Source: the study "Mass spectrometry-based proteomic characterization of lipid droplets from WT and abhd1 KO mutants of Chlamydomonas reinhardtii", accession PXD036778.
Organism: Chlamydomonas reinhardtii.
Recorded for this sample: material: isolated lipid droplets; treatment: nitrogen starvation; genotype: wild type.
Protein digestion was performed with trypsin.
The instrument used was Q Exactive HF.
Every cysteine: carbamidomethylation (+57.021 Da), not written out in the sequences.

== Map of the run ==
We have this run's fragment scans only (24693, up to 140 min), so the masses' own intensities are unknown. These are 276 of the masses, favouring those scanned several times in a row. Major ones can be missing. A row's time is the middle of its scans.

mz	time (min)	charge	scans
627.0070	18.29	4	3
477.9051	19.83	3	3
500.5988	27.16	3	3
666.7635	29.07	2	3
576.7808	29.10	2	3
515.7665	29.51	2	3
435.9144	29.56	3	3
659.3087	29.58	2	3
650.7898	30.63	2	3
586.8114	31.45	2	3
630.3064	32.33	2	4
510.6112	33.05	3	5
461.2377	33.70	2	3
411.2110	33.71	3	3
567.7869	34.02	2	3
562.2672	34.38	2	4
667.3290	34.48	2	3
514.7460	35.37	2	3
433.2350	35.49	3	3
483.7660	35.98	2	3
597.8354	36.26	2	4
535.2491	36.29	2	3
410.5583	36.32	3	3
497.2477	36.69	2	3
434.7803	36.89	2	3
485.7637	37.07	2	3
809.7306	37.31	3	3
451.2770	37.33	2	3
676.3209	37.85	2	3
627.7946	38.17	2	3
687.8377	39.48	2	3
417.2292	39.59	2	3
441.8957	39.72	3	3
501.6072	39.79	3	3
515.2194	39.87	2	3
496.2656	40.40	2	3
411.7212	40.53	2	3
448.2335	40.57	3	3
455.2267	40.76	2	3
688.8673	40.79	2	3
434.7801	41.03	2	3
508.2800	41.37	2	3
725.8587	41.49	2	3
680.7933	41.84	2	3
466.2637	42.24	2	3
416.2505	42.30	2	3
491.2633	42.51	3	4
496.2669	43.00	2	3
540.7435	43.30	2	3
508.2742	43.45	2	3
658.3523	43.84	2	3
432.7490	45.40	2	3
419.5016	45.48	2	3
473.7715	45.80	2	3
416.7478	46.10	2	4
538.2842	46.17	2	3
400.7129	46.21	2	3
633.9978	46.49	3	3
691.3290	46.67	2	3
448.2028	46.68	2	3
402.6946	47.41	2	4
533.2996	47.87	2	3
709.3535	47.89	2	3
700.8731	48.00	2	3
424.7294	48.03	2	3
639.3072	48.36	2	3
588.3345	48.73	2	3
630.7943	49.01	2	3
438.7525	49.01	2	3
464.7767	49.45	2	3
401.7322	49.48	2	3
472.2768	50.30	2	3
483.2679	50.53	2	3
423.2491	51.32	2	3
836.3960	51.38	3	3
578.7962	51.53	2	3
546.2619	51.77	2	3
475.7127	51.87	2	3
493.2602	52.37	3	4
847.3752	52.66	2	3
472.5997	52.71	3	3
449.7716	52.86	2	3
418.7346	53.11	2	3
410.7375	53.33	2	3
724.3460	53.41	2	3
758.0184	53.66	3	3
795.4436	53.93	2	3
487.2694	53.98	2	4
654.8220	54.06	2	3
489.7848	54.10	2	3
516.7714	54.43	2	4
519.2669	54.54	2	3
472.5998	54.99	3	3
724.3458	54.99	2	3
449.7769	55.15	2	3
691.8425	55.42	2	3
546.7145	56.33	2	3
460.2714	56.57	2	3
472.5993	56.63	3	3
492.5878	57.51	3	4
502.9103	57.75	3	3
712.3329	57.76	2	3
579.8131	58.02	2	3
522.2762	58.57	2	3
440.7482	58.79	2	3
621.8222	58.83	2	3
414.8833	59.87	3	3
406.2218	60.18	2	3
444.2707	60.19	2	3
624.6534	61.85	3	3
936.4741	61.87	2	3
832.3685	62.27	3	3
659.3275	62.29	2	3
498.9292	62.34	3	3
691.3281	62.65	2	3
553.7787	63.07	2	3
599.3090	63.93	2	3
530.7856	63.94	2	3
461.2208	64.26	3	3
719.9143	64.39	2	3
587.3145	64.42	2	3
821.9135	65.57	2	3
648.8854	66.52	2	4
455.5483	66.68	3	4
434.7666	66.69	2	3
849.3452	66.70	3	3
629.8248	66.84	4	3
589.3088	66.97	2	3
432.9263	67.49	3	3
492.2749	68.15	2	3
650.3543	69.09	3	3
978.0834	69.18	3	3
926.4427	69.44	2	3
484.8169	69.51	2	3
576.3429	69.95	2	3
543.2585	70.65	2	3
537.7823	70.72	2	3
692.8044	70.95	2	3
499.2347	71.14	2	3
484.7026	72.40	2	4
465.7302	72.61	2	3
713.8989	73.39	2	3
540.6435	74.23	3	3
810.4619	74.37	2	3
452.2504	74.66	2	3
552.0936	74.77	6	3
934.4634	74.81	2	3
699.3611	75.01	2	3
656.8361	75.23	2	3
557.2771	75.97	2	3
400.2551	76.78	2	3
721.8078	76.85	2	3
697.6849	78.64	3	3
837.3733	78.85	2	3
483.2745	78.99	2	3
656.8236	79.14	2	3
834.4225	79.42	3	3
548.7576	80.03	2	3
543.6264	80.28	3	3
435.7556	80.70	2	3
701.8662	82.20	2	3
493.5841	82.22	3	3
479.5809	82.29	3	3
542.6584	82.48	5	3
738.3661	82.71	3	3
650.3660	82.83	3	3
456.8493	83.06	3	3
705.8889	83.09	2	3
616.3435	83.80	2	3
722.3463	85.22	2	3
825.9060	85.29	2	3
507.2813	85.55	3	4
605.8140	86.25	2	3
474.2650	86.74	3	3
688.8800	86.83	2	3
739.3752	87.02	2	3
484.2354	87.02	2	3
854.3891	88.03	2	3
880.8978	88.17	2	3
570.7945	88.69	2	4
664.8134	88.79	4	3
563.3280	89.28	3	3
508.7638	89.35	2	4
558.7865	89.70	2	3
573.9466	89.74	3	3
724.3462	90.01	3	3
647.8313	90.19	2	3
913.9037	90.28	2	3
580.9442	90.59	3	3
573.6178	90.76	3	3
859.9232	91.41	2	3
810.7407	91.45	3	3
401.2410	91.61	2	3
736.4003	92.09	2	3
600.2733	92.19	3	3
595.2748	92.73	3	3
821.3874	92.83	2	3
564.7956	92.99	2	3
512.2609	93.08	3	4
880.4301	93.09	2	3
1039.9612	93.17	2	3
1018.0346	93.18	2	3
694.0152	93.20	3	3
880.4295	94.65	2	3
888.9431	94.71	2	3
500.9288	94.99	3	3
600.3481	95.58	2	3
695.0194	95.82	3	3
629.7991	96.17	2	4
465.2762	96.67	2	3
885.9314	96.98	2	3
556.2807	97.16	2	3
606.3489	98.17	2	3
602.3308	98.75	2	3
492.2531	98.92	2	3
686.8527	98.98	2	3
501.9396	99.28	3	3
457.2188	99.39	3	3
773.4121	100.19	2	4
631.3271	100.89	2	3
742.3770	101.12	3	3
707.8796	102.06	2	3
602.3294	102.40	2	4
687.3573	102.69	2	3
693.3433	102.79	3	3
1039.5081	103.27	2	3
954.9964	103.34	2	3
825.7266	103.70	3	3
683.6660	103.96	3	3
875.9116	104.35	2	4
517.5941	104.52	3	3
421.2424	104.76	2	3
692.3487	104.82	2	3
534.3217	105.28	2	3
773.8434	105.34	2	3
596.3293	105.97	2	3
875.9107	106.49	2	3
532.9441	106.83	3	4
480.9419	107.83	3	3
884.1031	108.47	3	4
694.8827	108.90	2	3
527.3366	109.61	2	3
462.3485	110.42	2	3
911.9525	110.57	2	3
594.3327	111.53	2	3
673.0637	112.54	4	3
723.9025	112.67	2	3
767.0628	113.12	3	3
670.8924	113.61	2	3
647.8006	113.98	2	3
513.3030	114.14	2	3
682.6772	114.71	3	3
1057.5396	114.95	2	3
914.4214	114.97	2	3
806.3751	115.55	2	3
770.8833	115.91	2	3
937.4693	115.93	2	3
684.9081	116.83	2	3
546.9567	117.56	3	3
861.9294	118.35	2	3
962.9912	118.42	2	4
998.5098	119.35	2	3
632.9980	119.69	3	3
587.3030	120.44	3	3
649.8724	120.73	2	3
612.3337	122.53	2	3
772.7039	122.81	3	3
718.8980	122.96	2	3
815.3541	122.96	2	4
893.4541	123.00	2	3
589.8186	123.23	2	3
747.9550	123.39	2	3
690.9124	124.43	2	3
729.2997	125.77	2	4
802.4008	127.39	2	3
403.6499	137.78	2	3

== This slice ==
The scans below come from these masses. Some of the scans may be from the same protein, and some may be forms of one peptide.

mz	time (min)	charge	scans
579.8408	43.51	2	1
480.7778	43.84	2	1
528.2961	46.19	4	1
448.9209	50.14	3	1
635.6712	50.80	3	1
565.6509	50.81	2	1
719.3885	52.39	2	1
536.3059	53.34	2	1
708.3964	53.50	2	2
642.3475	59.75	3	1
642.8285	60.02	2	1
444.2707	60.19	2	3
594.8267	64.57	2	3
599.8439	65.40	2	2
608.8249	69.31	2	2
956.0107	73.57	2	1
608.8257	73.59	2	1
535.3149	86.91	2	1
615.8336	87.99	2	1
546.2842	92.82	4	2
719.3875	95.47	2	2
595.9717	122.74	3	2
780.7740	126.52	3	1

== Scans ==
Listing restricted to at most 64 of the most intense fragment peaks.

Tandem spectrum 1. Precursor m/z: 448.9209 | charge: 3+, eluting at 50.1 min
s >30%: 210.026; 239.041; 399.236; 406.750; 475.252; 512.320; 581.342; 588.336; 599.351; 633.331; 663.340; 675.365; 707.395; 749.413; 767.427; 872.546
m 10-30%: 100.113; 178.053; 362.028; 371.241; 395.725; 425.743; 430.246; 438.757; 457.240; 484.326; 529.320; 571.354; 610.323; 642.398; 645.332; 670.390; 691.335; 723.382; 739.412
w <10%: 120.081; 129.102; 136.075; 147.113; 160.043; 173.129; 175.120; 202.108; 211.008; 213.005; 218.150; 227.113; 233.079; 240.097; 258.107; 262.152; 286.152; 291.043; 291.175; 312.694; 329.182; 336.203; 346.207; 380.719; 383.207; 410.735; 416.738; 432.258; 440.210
Best match: RELLSASLEQAK
Certainty: secure
Not ruled out: none
From: Uncharacterized protein (CHLRE_09g405500v5, A0A2K3DF70)
Interpreted peaks:
b5-H2O: 581.342
y6: 675.365
b3: 399.236
b4: 512.320
b5: 599.351
y4: 475.252
y5: 588.336
b6: 670.390
a6: 642.398
y4-H2O: 457.240
a3: 371.241
a4: 484.326
b7-H2O: 739.412
a5: 571.354
b2: 286.152
y3-NH3: 329.182
y2: 218.150
y3: 346.207
y1-H2O: 129.102
y1: 147.113
b5-H2O^2: 291.175

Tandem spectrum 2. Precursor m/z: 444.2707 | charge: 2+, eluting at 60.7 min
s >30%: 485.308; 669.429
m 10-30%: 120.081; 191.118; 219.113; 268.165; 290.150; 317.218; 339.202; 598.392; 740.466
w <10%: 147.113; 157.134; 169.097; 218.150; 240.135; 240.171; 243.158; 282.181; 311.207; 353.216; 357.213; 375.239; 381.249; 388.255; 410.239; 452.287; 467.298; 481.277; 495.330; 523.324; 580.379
Best match: FAAIPAVAK
Certainty: secure
Not ruled out: none
From: Uncharacterized protein (CHLRE_09g405500v5, A0A2K3DF70)
Interpreted peaks:
y5: 485.308
y7: 669.429
imm. F: 120.081
y8: 740.466
b2: 219.113
int(PAV): 268.165
int(PAVA): 339.202
a2: 191.118
b3: 290.150
y6: 598.392
y3: 317.218
int(PA): 169.097
y2: 218.150
y4: 388.255
int(AAIP): 353.216
int(AIP): 282.181
int(IPAV): 381.249
y1: 147.113
y5^2: 243.158

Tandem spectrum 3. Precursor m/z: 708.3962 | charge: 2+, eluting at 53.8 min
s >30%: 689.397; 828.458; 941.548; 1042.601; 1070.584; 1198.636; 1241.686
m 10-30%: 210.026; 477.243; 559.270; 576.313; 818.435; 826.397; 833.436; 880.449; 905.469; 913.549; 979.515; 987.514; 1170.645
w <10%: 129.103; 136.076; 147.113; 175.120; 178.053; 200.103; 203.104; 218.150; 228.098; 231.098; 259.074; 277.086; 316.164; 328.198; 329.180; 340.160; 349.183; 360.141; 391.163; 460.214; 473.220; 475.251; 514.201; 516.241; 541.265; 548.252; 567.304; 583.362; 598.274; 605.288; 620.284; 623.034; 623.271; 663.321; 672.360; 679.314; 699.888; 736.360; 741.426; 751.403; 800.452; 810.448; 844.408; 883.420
Relative to scan 1, the neutral mass is about 71.04 Da heavier. Recurring here: scan 1's y1, y2 and y4. Moved by the same mass: that scan's b4 to 583.362 (b5 here), b6 to 741.426 (b7 here).
Best match: ARELLSASLEQAK
Certainty: secure
Not ruled out: none
From: Uncharacterized protein (CHLRE_09g405500v5, A0A2K3DF70)
Interpreted peaks:
b10: 1070.584
b11: 1198.636
b9: 941.548
b8: 828.458
y11-H2O: 1170.645
a9: 913.549
y8: 833.436
b8-H2O: 810.448
b7: 741.426
precursor-NH3^2: 699.888
y3-NH3: 329.180
y2: 218.150
y1-H2O: 129.103
y1: 147.113
y4: 475.251
y3-H2O: 328.198
b3-NH3: 340.160
b5: 583.362
int(QA): 200.103

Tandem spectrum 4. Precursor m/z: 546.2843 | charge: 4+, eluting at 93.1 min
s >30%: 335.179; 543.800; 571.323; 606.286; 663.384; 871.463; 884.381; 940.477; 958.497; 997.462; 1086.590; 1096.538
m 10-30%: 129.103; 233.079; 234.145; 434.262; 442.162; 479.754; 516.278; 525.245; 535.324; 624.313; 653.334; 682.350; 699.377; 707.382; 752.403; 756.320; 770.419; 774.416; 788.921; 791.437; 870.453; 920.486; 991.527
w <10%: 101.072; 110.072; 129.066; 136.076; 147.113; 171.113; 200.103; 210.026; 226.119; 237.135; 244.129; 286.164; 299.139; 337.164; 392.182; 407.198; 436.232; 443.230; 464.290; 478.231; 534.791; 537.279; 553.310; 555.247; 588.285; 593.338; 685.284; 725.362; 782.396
Best match: GAADKYYDLVKSTAQHVTSK
Certainty: secure
Not ruled out: none
From: Uncharacterized protein (CHLRE_09g405500v5, A0A2K3DF70)
Interpreted peaks:
y9: 958.497
b8: 884.381
b10: 1096.538
y10: 1086.590
b9: 997.462
y10^2: 543.800
y9-H2O: 940.477
b6: 606.286
y8: 871.463
y5: 571.323
y1-H2O: 129.103
y14^2: 788.921
y7: 770.419
y15^2: 870.453
y4: 434.262
y13^2: 707.382
y7-H2O: 752.403
y9^2: 479.754
y6-NH3: 682.350
int(YYD): 442.162
y6: 699.377
y2: 234.145
int(AQH): 337.164
imm. H: 110.072
b5: 443.230
b2: 129.066
imm. Y: 136.076
int(ADKY): 478.231
y11^2: 593.338
b6-H2O: 588.285
y5^2: 286.164
a2: 101.072
int(DK): 244.129
int(YYDL): 555.247
y1: 147.113
y5-H2O: 553.310
int(YDL): 392.182
y10-H2O^2: 534.791
y8^2: 436.232
int(HV): 237.135
b3: 200.103

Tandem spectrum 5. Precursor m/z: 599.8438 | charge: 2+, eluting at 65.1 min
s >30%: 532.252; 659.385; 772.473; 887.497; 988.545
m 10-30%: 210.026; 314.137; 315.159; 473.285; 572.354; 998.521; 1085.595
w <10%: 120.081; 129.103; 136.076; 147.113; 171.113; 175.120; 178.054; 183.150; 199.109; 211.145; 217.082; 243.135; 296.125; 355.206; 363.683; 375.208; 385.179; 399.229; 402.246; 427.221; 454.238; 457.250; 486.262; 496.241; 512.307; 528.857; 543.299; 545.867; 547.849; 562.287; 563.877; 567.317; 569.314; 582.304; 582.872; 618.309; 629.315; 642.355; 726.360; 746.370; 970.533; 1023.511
Best match: LPTDLSVAK(+27.99)AR
Certainty: probable
Not ruled out: none
From: Uncharacterized protein (CHLRE_09g405500v5, A0A2K3DF70)
Interpreted peaks:
y9: 988.545
y8: 887.497
y6: 659.385
y7: 772.473
y10: 1085.595
y5: 572.354
y4: 473.285
int(PTD): 314.137
y9-H2O: 970.533
b4: 427.221
y10^2: 543.299
y1: 175.120
int(PTD-H2O): 296.125
int(PT): 199.109
a2: 183.150
int(VA): 171.113
b2: 211.145
y6-NH3: 642.355
y3: 402.246
y9-NH3^2: 486.262
int(TD): 217.082

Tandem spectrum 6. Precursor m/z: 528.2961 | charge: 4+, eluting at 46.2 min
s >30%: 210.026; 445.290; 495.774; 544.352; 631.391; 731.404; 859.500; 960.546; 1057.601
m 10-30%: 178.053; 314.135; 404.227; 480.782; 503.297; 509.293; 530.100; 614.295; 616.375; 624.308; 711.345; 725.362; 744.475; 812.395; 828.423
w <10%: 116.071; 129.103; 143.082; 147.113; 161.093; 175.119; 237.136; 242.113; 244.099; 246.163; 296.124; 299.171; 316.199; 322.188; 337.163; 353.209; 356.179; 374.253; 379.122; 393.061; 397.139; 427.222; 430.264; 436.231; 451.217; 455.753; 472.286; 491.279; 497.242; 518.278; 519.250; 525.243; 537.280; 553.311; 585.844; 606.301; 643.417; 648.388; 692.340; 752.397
Best match: STAQHVTSKLPTDLSVAKAR
Certainty: secure
Not ruled out: none
From: Uncharacterized protein (CHLRE_09g405500v5, A0A2K3DF70)
Interpreted peaks:
y10: 1057.601
y6: 631.391
y5: 544.352
y9: 960.546
y8: 859.500
y4: 445.290
y7: 744.475
b8: 812.395
b6: 624.308
int(PTD): 314.135
y9^2: 480.782
b7: 725.362
y1: 175.119
b5: 525.243
int(TSKL): 430.264
b10-H2O^2: 518.278
y10^3: 353.209
y3: 374.253
int(LPTD): 427.222
y11^2: 585.844
int(AQHV): 436.231
int(AQH): 337.163
int(PTD-H2O): 296.124
y6^2: 316.199
a2: 161.093
b6-H2O: 606.301
int(HV): 237.136
b3-H2O: 242.113

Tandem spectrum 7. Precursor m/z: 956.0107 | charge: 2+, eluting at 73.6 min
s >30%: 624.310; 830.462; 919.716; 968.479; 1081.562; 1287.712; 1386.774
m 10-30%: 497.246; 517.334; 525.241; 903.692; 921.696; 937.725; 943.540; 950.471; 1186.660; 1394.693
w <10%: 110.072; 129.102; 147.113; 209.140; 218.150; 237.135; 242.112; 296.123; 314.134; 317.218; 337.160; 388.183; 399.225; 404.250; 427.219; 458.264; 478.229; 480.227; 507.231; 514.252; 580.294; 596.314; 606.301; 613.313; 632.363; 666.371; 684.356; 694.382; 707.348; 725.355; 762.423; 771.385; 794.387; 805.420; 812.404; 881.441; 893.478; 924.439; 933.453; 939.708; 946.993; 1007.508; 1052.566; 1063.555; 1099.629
Relative to scan 6, the neutral mass is about 199.15 Da lighter. The peaks in common include that scan's b5, b6 and b7.
Best match: STAQHVTSK(+27.99)LPTDLSVAK
Certainty: probable
Not ruled out: none
From: Uncharacterized protein (CHLRE_09g405500v5, A0A2K3DF70)
Interpreted peaks:
b10: 1081.562
y12: 1287.712
y8: 830.462
y13: 1386.774
b9: 968.479
b6: 624.310
b5: 525.241
y11: 1186.660
b9-H2O: 950.471
a5: 497.246
y5: 517.334
y9: 943.540
b13: 1394.693
a6: 596.314
b7: 725.355
y10: 1099.629
int(PTD): 314.134
y4: 404.250
b10-H2O: 1063.555
int(LPTD): 427.219
b7-H2O: 707.348
b6-H2O: 606.301
y2: 218.150
y14^2: 762.423
int(PTDLS): 514.252
b5-H2O: 507.231
y6: 632.363
y3: 317.218
b4: 388.183
b8-H2O: 794.387
int(HV-CO): 209.140
int(HV): 237.135
int(AQH): 337.160
int(PTD-H2O): 296.123
y1: 147.113
imm. H: 110.072
y1-H2O: 129.102
int(TSK(+27.99)L): 458.264
b3-H2O: 242.112

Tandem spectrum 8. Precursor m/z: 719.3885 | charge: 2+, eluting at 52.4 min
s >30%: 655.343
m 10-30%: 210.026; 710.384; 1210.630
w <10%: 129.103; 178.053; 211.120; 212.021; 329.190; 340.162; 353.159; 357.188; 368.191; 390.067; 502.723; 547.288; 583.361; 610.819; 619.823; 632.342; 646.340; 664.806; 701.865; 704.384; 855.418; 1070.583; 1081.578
Best match: not identified

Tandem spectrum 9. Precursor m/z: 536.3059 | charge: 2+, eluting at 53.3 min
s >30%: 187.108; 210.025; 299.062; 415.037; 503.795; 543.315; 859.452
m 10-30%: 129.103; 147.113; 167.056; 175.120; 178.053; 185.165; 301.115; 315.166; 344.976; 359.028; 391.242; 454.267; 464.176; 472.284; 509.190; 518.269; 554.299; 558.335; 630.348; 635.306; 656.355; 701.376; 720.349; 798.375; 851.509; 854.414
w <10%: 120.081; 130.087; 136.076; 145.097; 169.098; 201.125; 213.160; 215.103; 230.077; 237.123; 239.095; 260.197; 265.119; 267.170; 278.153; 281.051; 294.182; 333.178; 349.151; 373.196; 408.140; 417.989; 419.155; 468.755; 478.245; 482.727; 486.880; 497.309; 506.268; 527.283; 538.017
Best match: VLSAASPLT(+27.99)GK
Certainty: probable
Not ruled out: none
From: Uncharacterized protein (CHLRE_09g405500v5, A0A2K3DF70)
Interpreted peaks:
y9: 859.452
y5: 543.315
y2-NH3: 187.108
y6: 630.348
a2: 185.165
y7: 701.376
y3-H2O: 315.166
y1-H2O: 129.103
y1: 147.113
b2: 213.160
y1-NH3: 130.087
y3: 333.178

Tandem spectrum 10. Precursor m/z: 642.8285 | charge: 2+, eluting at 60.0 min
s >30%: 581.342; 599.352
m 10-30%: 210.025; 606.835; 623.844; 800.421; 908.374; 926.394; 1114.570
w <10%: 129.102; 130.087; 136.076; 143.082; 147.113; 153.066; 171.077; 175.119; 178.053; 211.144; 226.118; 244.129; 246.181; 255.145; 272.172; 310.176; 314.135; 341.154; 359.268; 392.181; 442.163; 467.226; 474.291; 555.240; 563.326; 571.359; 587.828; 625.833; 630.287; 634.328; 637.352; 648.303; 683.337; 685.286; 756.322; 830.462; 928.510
Best match: (+42.01)-GAADKYYDLVK
Certainty: probable
Not ruled out: none
From: Uncharacterized protein (CHLRE_09g405500v5, A0A2K3DF70)
Interpreted peaks:
y6: 800.421
y9: 1114.570
b8-H2O: 908.374
b8: 926.394
b6-H2O: 630.287
b6: 648.303
y5: 637.352
y7: 928.510
int(YYD): 442.163
y1: 147.113
y1-H2O: 129.102
y2: 246.181
y1-NH3: 130.087
y4: 474.291
y3: 359.268
int(YDL): 392.181
a2: 143.082
b2: 171.077
y5-H2O^2: 310.176
b2-H2O: 153.066
b5-H2O: 467.226
imm. Y: 136.076

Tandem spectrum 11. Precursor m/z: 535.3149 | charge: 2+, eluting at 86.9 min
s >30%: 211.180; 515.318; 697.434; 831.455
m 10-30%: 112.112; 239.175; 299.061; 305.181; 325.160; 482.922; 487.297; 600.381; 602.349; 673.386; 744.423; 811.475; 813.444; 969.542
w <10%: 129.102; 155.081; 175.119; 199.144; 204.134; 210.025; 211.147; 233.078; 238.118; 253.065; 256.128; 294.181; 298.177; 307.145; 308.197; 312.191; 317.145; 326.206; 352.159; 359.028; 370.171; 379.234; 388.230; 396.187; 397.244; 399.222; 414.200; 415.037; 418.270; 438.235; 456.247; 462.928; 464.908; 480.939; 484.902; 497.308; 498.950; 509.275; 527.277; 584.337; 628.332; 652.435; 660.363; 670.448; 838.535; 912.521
Best match: (+26.02)-VLSAASPLTGK
Certainty: probable
Not ruled out: none
From: Uncharacterized protein (CHLRE_09g405500v5, A0A2K3DF70)
Interpreted peaks:
y9: 831.455
y5: 515.318
a2: 211.180
y6: 602.349
y8: 744.423
y7: 673.386
y3: 305.181
y9-H2O: 813.444
b2: 239.175
y5-H2O: 497.308
int(PLT): 312.191
int(ASP): 256.128
b4-H2O: 379.234
b3: 326.206
b3-H2O: 308.197
int(PLT-H2O): 294.181
int(SAAS): 317.145
y2: 204.134
y6-H2O: 584.337
int(SPL): 298.177
y4: 418.270
y1-H2O: 129.102
int(SPLT): 399.222
int(ASP-H2O): 238.118
b4: 397.244

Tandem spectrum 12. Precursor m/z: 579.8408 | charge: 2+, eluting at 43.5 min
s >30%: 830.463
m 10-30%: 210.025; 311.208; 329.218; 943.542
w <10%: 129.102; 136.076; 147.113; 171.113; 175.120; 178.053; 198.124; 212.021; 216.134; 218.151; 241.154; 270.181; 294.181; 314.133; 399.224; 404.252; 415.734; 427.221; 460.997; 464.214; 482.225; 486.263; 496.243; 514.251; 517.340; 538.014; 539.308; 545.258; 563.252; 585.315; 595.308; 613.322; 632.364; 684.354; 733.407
Relative to scan 7, this peptide measures about 752.34 Da lighter. Recurring here: that scan's y1, y2, y4, y5, y6, y8 and y9. Moved by the same mass: scan 7's b9 to 216.134 (b2 here), b10 to 329.218 (b3 here).
Best match: SKLPTDLSVAK
Certainty: secure
Not ruled out: none
From: Uncharacterized protein (CHLRE_09g405500v5, A0A2K3DF70)
Interpreted peaks:
y8: 830.463
y9: 943.542
b3: 329.218
b3-H2O: 311.208
b2: 216.134
y1-H2O: 129.102
int(LPTD): 427.221
int(PTD): 314.133
y5: 517.340
int(PTDLS): 514.251
y7: 733.407
y4: 404.252
y6: 632.364
y8^2: 415.734
int(PTDLSV): 613.322
b2-H2O: 198.124
y2: 218.151
y1: 147.113
int(VA): 171.113

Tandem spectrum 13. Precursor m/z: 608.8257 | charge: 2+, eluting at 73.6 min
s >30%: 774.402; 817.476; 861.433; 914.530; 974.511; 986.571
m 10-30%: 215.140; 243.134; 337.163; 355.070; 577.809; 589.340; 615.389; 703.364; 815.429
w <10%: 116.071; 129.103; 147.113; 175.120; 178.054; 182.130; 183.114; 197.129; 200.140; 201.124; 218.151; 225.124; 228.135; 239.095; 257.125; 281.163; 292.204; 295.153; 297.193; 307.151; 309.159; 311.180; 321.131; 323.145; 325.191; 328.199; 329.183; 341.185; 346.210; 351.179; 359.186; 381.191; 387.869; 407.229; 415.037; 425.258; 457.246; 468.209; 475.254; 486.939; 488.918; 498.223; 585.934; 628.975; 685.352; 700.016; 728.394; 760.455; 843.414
Compared with scan 1, this peptide measures about 128.10 Da lighter. Shared peaks include scan 1's y1, y2, y3 and y4.
Best match: ELLSAS(+27.99)LEQAK
Certainty: probable
Not ruled out: none
From: Uncharacterized protein (CHLRE_09g405500v5, A0A2K3DF70)
Interpreted peaks:
y8: 861.433
y9: 974.511
y7: 774.402
a2: 215.140
y6: 703.364
b2: 243.134
y3: 346.210
y6-H2O: 685.352
y4: 475.254
y2-H2O: 200.140
y3-NH3: 329.183
y3-H2O: 328.199
y4-H2O: 457.246
b2-H2O: 225.124
y2-NH3: 201.124
y1-H2O: 129.103
y1: 147.113
y2: 218.151

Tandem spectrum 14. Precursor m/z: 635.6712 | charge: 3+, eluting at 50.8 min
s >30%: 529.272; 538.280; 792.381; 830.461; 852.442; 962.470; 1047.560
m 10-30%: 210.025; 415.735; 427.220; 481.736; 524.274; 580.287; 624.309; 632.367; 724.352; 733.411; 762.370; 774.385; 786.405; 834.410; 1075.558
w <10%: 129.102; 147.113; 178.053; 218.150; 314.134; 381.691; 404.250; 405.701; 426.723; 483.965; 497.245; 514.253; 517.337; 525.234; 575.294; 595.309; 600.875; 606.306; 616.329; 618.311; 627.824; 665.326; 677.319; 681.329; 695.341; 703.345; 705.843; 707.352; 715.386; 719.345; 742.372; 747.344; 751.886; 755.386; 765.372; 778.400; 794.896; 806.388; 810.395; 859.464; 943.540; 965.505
Best match: unknown

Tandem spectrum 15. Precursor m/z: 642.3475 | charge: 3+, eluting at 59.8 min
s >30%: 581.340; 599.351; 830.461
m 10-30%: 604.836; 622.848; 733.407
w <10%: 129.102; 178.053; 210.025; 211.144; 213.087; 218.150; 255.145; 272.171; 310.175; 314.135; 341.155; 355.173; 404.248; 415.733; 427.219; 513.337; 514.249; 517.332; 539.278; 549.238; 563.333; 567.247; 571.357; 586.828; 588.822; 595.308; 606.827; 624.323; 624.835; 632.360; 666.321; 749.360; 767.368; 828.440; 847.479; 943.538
Compared with scan 7, the neutral mass is about 14.01 Da heavier. The peaks in common include scan 7's y2, y4, y5, y6, y8 and y9.
Best match: (+42.01)-STAQHVTSKLPTDLSVAK
Certainty: probable
Not ruled out: none
From: Uncharacterized protein (CHLRE_09g405500v5, A0A2K3DF70)
Interpreted peaks:
y8: 830.461
y7: 733.407
y8^2: 415.733
b6: 666.321
y9: 943.538
b7: 767.368
b5: 567.247
y6: 632.360
b5-H2O: 549.238
y1-H2O: 129.102
b7-H2O: 749.360
int(PTD): 314.135
y5: 517.332
y4: 404.248
int(PTDLS): 514.249
b2-H2O: 213.087
b10-H2O^2: 539.278
int(LPTD): 427.219
y2: 218.150

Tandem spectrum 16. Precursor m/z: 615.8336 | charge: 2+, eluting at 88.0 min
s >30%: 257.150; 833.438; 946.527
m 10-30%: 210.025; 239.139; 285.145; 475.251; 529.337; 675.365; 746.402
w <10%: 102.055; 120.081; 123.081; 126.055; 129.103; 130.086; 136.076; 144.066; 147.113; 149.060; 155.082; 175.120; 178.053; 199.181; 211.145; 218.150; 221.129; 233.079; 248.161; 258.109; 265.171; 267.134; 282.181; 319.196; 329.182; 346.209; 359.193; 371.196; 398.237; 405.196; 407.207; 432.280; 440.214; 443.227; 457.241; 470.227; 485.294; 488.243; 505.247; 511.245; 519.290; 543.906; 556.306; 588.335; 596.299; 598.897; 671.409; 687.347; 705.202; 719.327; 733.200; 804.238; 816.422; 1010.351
Relative to scan 13, this peptide measures about 14.02 Da heavier. Shared peaks include scan 13's y1, y2, y3 and y4.
Best match: (+42.01)-ELLSASLEQAK
Certainty: favoured
Not ruled out: none
From: Uncharacterized protein (CHLRE_09g405500v5, A0A2K3DF70), if the peptide is right
Interpreted peaks:
y8: 833.438
y9: 946.527
a2: 257.150
y6: 675.365
y7: 746.402
b2: 285.145
y4: 475.251
y3: 346.209
y3-NH3: 329.182
y5: 588.335
b2-H2O: 267.134
y1-H2O: 129.103
y1: 147.113
y4-H2O: 457.241
imm. E: 102.055
a1: 144.066
b5: 556.306
int(LSAS): 359.193
int(EQ): 258.109
y1-NH3: 130.086
y2: 218.150
int(LEQ): 371.196

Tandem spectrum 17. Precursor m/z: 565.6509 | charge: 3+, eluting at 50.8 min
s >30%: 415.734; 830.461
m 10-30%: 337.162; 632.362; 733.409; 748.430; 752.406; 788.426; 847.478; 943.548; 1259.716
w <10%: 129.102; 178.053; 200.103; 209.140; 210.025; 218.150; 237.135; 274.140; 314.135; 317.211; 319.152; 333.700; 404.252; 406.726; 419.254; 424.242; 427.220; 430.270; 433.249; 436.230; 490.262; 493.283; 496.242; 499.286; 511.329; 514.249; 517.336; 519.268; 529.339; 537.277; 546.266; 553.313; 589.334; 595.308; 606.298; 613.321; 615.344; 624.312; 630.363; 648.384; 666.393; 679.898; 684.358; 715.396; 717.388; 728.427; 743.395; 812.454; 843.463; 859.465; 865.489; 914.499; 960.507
Relative to scan 12, the neutral mass is about 536.26 Da heavier. Recurring here: scan 12's y2, y4, y5, y6, y7, y8, y8^2 and y9. Moved by the same mass: that scan's b2 to 752.406 (b7 here), b3 to 865.489 (b8 here).
Best match: AQHVTSKLPTDLSVAK
Certainty: secure
Not ruled out: none
From: Uncharacterized protein (CHLRE_09g405500v5, A0A2K3DF70)
Interpreted peaks:
y8: 830.461
y8^2: 415.734
y7: 733.409
y9: 943.548
y12: 1259.716
y14^2: 748.430
b7: 752.406
b8-H2O: 847.478
y6: 632.362
b3: 337.162
y14^3: 499.286
b4: 436.230
b8: 865.489
b6: 624.312
y15^2: 812.454
y5: 517.336
b5: 537.277
y13^2: 679.898
b8-H2O^2: 424.242
y12^2: 630.363
b6-H2O: 606.298
b8^2: 433.249
int(PTD): 314.135
int(HV): 237.135
y4: 404.252
int(PTDLSV): 613.321
y1-H2O: 129.102
int(LPTD): 427.220
b3-H2O: 319.152
b5-H2O: 519.268
int(PTDLS): 514.249
b2: 200.103
int(HV-CO): 209.140
y2: 218.150
y8-H2O^2: 406.726
y7-H2O: 715.396

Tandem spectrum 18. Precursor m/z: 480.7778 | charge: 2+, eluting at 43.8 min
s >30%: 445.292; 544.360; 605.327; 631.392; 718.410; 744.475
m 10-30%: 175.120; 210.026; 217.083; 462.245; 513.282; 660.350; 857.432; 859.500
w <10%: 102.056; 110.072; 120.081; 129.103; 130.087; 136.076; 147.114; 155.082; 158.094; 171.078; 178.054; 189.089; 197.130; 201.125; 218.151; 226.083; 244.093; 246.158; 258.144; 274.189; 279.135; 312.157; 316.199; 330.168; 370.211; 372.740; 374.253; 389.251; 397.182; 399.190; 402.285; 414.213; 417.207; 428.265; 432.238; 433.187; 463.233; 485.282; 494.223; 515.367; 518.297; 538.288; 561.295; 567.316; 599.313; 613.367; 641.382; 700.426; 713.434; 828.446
Relative to scan 6, this peptide measures about 1149.61 Da lighter. Recurring here: scan 6's y1, y3, y4, y5, y6, y6^2, y7 and y8.
Best match: TDLSVAKAR
Certainty: secure
Not ruled out: none
From: Uncharacterized protein (CHLRE_09g405500v5, A0A2K3DF70)
Interpreted peaks:
y6: 631.392
y7: 744.475
y5: 544.360
y4: 445.292
y8: 859.500
y1: 175.120
b2: 217.083
y3: 374.253
a2: 189.089
y7^2: 372.740
int(SVA): 258.144
int(LS): 201.125
y6^2: 316.199
b3: 330.168
y2: 246.158
b3-H2O: 312.157
y4-NH3: 428.265
b4-H2O: 399.190
y1-NH3: 158.094

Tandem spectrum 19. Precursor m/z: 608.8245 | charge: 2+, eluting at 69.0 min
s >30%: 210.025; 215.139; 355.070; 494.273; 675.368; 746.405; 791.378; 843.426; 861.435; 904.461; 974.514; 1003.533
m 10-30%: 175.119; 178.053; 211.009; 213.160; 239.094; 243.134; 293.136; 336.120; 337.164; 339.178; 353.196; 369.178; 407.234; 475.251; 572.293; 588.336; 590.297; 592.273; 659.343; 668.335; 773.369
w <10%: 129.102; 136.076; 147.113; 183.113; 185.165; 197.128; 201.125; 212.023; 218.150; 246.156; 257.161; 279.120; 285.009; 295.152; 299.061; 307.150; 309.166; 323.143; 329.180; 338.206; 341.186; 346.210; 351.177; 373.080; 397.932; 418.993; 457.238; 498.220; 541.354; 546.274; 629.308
The same precursor as scan 13, but 5 min earlier. A modification may sit on another residue here, which would move the fragments between the two sites. Shared peaks include that scan's b2, y1, y2, y3, y4, y8 and y9.
Best match: ELLS(+27.99)ASLEQAK
Certainty: probable
Not ruled out: none
From: Uncharacterized protein (CHLRE_09g405500v5, A0A2K3DF70)
Interpreted peaks:
y8: 861.435
y9: 974.514
y8-H2O: 843.426
y6: 675.368
y7: 746.405
a2: 215.139
b2: 243.134
y4: 475.251
y5: 588.336
y3: 346.210
y3-NH3: 329.180
y1-H2O: 129.102
b6: 629.308
y4-H2O: 457.238
b3-H2O: 338.206
y2-NH3: 201.125
y1: 147.113
y2: 218.150

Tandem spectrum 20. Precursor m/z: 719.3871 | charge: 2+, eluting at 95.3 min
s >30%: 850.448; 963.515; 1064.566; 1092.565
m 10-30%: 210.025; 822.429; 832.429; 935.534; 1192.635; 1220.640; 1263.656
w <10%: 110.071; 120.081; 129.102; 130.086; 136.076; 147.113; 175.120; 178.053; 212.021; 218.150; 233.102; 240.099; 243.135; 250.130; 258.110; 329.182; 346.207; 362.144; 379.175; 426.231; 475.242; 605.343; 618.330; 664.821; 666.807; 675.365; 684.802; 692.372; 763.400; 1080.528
Compared with scan 3, this peptide measures about 21.98 Da heavier. The peaks in common include scan 3's y1, y2 and y4. Moved by the same mass: scan 3's b5 to 605.343, b7 to 763.400, b8 to 850.448, b9 to 963.515, b10 to 1092.565.
Best match: ARELLSASLEQAK and a sodium ion in place of a proton (+21.982 Da), position not fixed by the fragments
Certainty: probable
Not ruled out: none
From: Uncharacterized protein (CHLRE_09g405500v5, A0A2K3DF70)
Interpreted peaks:
b10: 1092.565
a10: 1064.566
b8: 850.448
b9: 963.515
b11: 1220.640
a9: 935.534
b8-H2O: 832.429
y11-H2O: 1192.635
b7: 763.400
y3-NH3: 329.182
b6: 692.372
y2: 218.150
y4: 475.242
y6: 675.365
y1-H2O: 129.102
b5: 605.343
y3: 346.207
y1: 147.113
int(EQ-H2O): 240.099
b3-NH3: 362.144
y1-NH3: 130.086
b3: 379.175
int(LE): 243.135
int(EQ): 258.110

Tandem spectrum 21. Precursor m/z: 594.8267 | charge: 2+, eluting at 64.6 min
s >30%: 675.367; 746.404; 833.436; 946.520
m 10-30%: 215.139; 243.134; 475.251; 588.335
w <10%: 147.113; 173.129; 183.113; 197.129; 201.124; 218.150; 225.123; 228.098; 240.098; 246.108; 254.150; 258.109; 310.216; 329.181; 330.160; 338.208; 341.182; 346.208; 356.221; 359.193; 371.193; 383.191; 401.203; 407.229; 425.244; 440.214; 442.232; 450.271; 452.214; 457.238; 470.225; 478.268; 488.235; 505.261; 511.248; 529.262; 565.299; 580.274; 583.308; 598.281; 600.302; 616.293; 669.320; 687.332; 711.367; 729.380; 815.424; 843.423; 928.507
Compared with scan 19, this peptide measures about 28.00 Da lighter. Recurring here: scan 19's b2, y1, y2, y3, y4, y5, y6 and y7. Shifted by that mass: that scan's y8 to 833.436, y9 to 946.520.
Best match: ELLSASLEQAK
Certainty: secure
Not ruled out: none
From: Uncharacterized protein (CHLRE_09g405500v5, A0A2K3DF70)
Interpreted peaks:
y8: 833.436
y9: 946.520
y6: 675.367
y7: 746.404
a2: 215.139
b2: 243.134
y4: 475.251
y5: 588.335
y8-H2O: 815.424
y3-NH3: 329.181
y3: 346.208
y4-H2O: 457.238
y9-H2O: 928.507
b2-H2O: 225.123
y7-NH3: 729.380
b4-H2O: 425.244
y2-NH3: 201.124
b3-H2O: 338.208
int(ASLE): 401.203
int(LEQ): 371.193
y2: 218.150
int(LSAS): 359.193
int(EQ): 258.109
b6-H2O: 583.308
int(SAS): 246.108
int(LEQA): 442.232
int(EQ-H2O): 240.098
b3: 356.221
y1: 147.113
int(SAS-H2O): 228.098

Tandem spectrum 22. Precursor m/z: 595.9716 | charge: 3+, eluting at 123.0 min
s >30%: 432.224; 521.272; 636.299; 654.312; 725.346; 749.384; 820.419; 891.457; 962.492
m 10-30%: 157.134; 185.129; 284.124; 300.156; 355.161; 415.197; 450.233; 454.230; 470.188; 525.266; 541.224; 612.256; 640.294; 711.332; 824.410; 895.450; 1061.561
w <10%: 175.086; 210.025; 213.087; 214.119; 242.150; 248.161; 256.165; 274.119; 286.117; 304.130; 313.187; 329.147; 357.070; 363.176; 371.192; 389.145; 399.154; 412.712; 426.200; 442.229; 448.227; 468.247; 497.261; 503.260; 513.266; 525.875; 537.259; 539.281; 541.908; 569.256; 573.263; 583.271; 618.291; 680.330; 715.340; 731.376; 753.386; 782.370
Best match: ALADPDAAVAAALDAW(+15.99)TK
Certainty: favoured
Not ruled out: none
From: Uncharacterized protein (CHLRE_09g405500v5, A0A2K3DF70), if the peptide is right
Interpreted peaks:
b8: 725.346
y9: 962.492
y7: 820.419
y8: 891.457
y5: 636.299
y6: 749.384
y3-H2O: 432.224
y4: 521.272
b7: 654.312
b9: 824.410
int(PDAA): 355.161
b10: 895.450
y10: 1061.561
a2: 157.134
int(ADP): 284.124
int(PDAAV): 454.230
int(PDAAVA): 525.266
b2: 185.129
y3: 450.233
int(LAD): 300.156
b4: 371.192
y2: 248.161
y4-H2O: 503.260
int(DP): 213.087
int(ADPD): 399.154
b6: 583.271
y6-H2O: 731.376
b5: 468.247
y5-H2O: 618.291
int(W(+15.99)T-H2O): 286.117
b3: 256.165
int(AAV): 242.150
int(AAA): 214.119
int(AW(+15.99)): 274.119
int(AAVA): 313.187
int(W(+15.99)T): 304.130
int(DAW(+15.99)): 389.145

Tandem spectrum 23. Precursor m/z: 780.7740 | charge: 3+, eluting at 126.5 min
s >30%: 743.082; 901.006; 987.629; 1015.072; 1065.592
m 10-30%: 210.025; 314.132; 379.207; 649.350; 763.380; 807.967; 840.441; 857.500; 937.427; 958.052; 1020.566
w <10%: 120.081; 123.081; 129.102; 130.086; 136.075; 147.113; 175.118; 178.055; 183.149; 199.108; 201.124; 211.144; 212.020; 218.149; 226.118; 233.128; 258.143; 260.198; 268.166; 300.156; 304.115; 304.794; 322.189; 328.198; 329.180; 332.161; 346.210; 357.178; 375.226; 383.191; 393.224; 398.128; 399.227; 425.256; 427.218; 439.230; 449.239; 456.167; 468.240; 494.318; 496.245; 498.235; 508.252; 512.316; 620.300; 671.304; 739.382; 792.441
Relative to scan 1, the neutral mass is about 995.56 Da heavier. The peaks in common include scan 1's y1, y2 and y3.
Best match: LPTDLSVAKARELLSASLEQAK
Certainty: probable
Not ruled out: none
From: Uncharacterized protein (CHLRE_09g405500v5, A0A2K3DF70)
Interpreted peaks:
y20^2: 1065.592
y17^2: 901.006
y21^3: 743.082
y19^2: 1015.072
y16^2: 857.500
int(PTD): 314.132
y15^2: 807.967
b4: 427.218
y1: 147.113
y1-H2O: 129.102
y3-H2O: 328.198
a2: 183.149
int(RELL): 512.316
a4: 399.227
b2: 211.144
y3: 346.210
y1-NH3: 130.086
int(SVA): 258.143
y2: 218.149
y3-NH3: 329.180
y2-NH3: 201.124

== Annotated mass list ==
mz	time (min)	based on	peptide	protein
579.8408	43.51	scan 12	SKLPTDLSVAK	Uncharacterized protein (A0A2K3DF70)
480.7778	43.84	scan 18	TDLSVAKAR	Uncharacterized protein (A0A2K3DF70)
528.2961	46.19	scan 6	STAQHVTSKLPTDLSVAKAR	Uncharacterized protein (A0A2K3DF70)
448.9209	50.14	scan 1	RELLSASLEQAK	Uncharacterized protein (A0A2K3DF70)
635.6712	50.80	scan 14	unlabelled	-
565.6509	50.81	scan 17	AQHVTSKLPTDLSVAK	Uncharacterized protein (A0A2K3DF70)
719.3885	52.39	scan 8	unlabelled	-
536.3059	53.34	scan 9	VLSAASPLT(+27.99)GK	Uncharacterized protein (A0A2K3DF70)
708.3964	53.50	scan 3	ARELLSASLEQAK	Uncharacterized protein (A0A2K3DF70)
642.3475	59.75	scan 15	(+42.01)-STAQHVTSKLPTDLSVAK	Uncharacterized protein (A0A2K3DF70)
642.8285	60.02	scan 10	(+42.01)-GAADKYYDLVK	Uncharacterized protein (A0A2K3DF70)
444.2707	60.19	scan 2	FAAIPAVAK	Uncharacterized protein (A0A2K3DF70)
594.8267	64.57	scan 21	ELLSASLEQAK	Uncharacterized protein (A0A2K3DF70)
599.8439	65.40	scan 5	LPTDLSVAK(+27.99)AR	Uncharacterized protein (A0A2K3DF70)
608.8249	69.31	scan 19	ELLS(+27.99)ASLEQAK	Uncharacterized protein (A0A2K3DF70)
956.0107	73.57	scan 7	STAQHVTSK(+27.99)LPTDLSVAK	Uncharacterized protein (A0A2K3DF70)
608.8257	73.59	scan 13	ELLSAS(+27.99)LEQAK	Uncharacterized protein (A0A2K3DF70)
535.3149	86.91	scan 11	(+26.02)-VLSAASPLTGK	Uncharacterized protein (A0A2K3DF70)
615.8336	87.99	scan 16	(+42.01)-ELLSASLEQAK (uncertain)	Uncharacterized protein (A0A2K3DF70), if the peptide is right
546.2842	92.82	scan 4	GAADKYYDLVKSTAQHVTSK	Uncharacterized protein (A0A2K3DF70)
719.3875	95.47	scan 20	ARELLSASLEQAK + a sodium ion in place of a proton (+21.982 Da) (site open)	Uncharacterized protein (A0A2K3DF70)
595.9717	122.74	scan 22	ALADPDAAVAAALDAW(+15.99)TK (uncertain)	Uncharacterized protein (A0A2K3DF70), if the peptide is right
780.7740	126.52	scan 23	LPTDLSVAKARELLSASLEQAK	Uncharacterized protein (A0A2K3DF70)

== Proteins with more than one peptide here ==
- Scans 1, 2, 3, 4, 5, 6, 7, 9, 10, 11, 12, 13, 15, 17, 18, 19, 20, 21 and 23: 14 peptides of Uncharacterized protein (CHLRE_09g405500v5, A0A2K3DF70). These scans cover residues 108-149 and 168-187 of its 255 residues. Scans 16 and 22 may belong here too.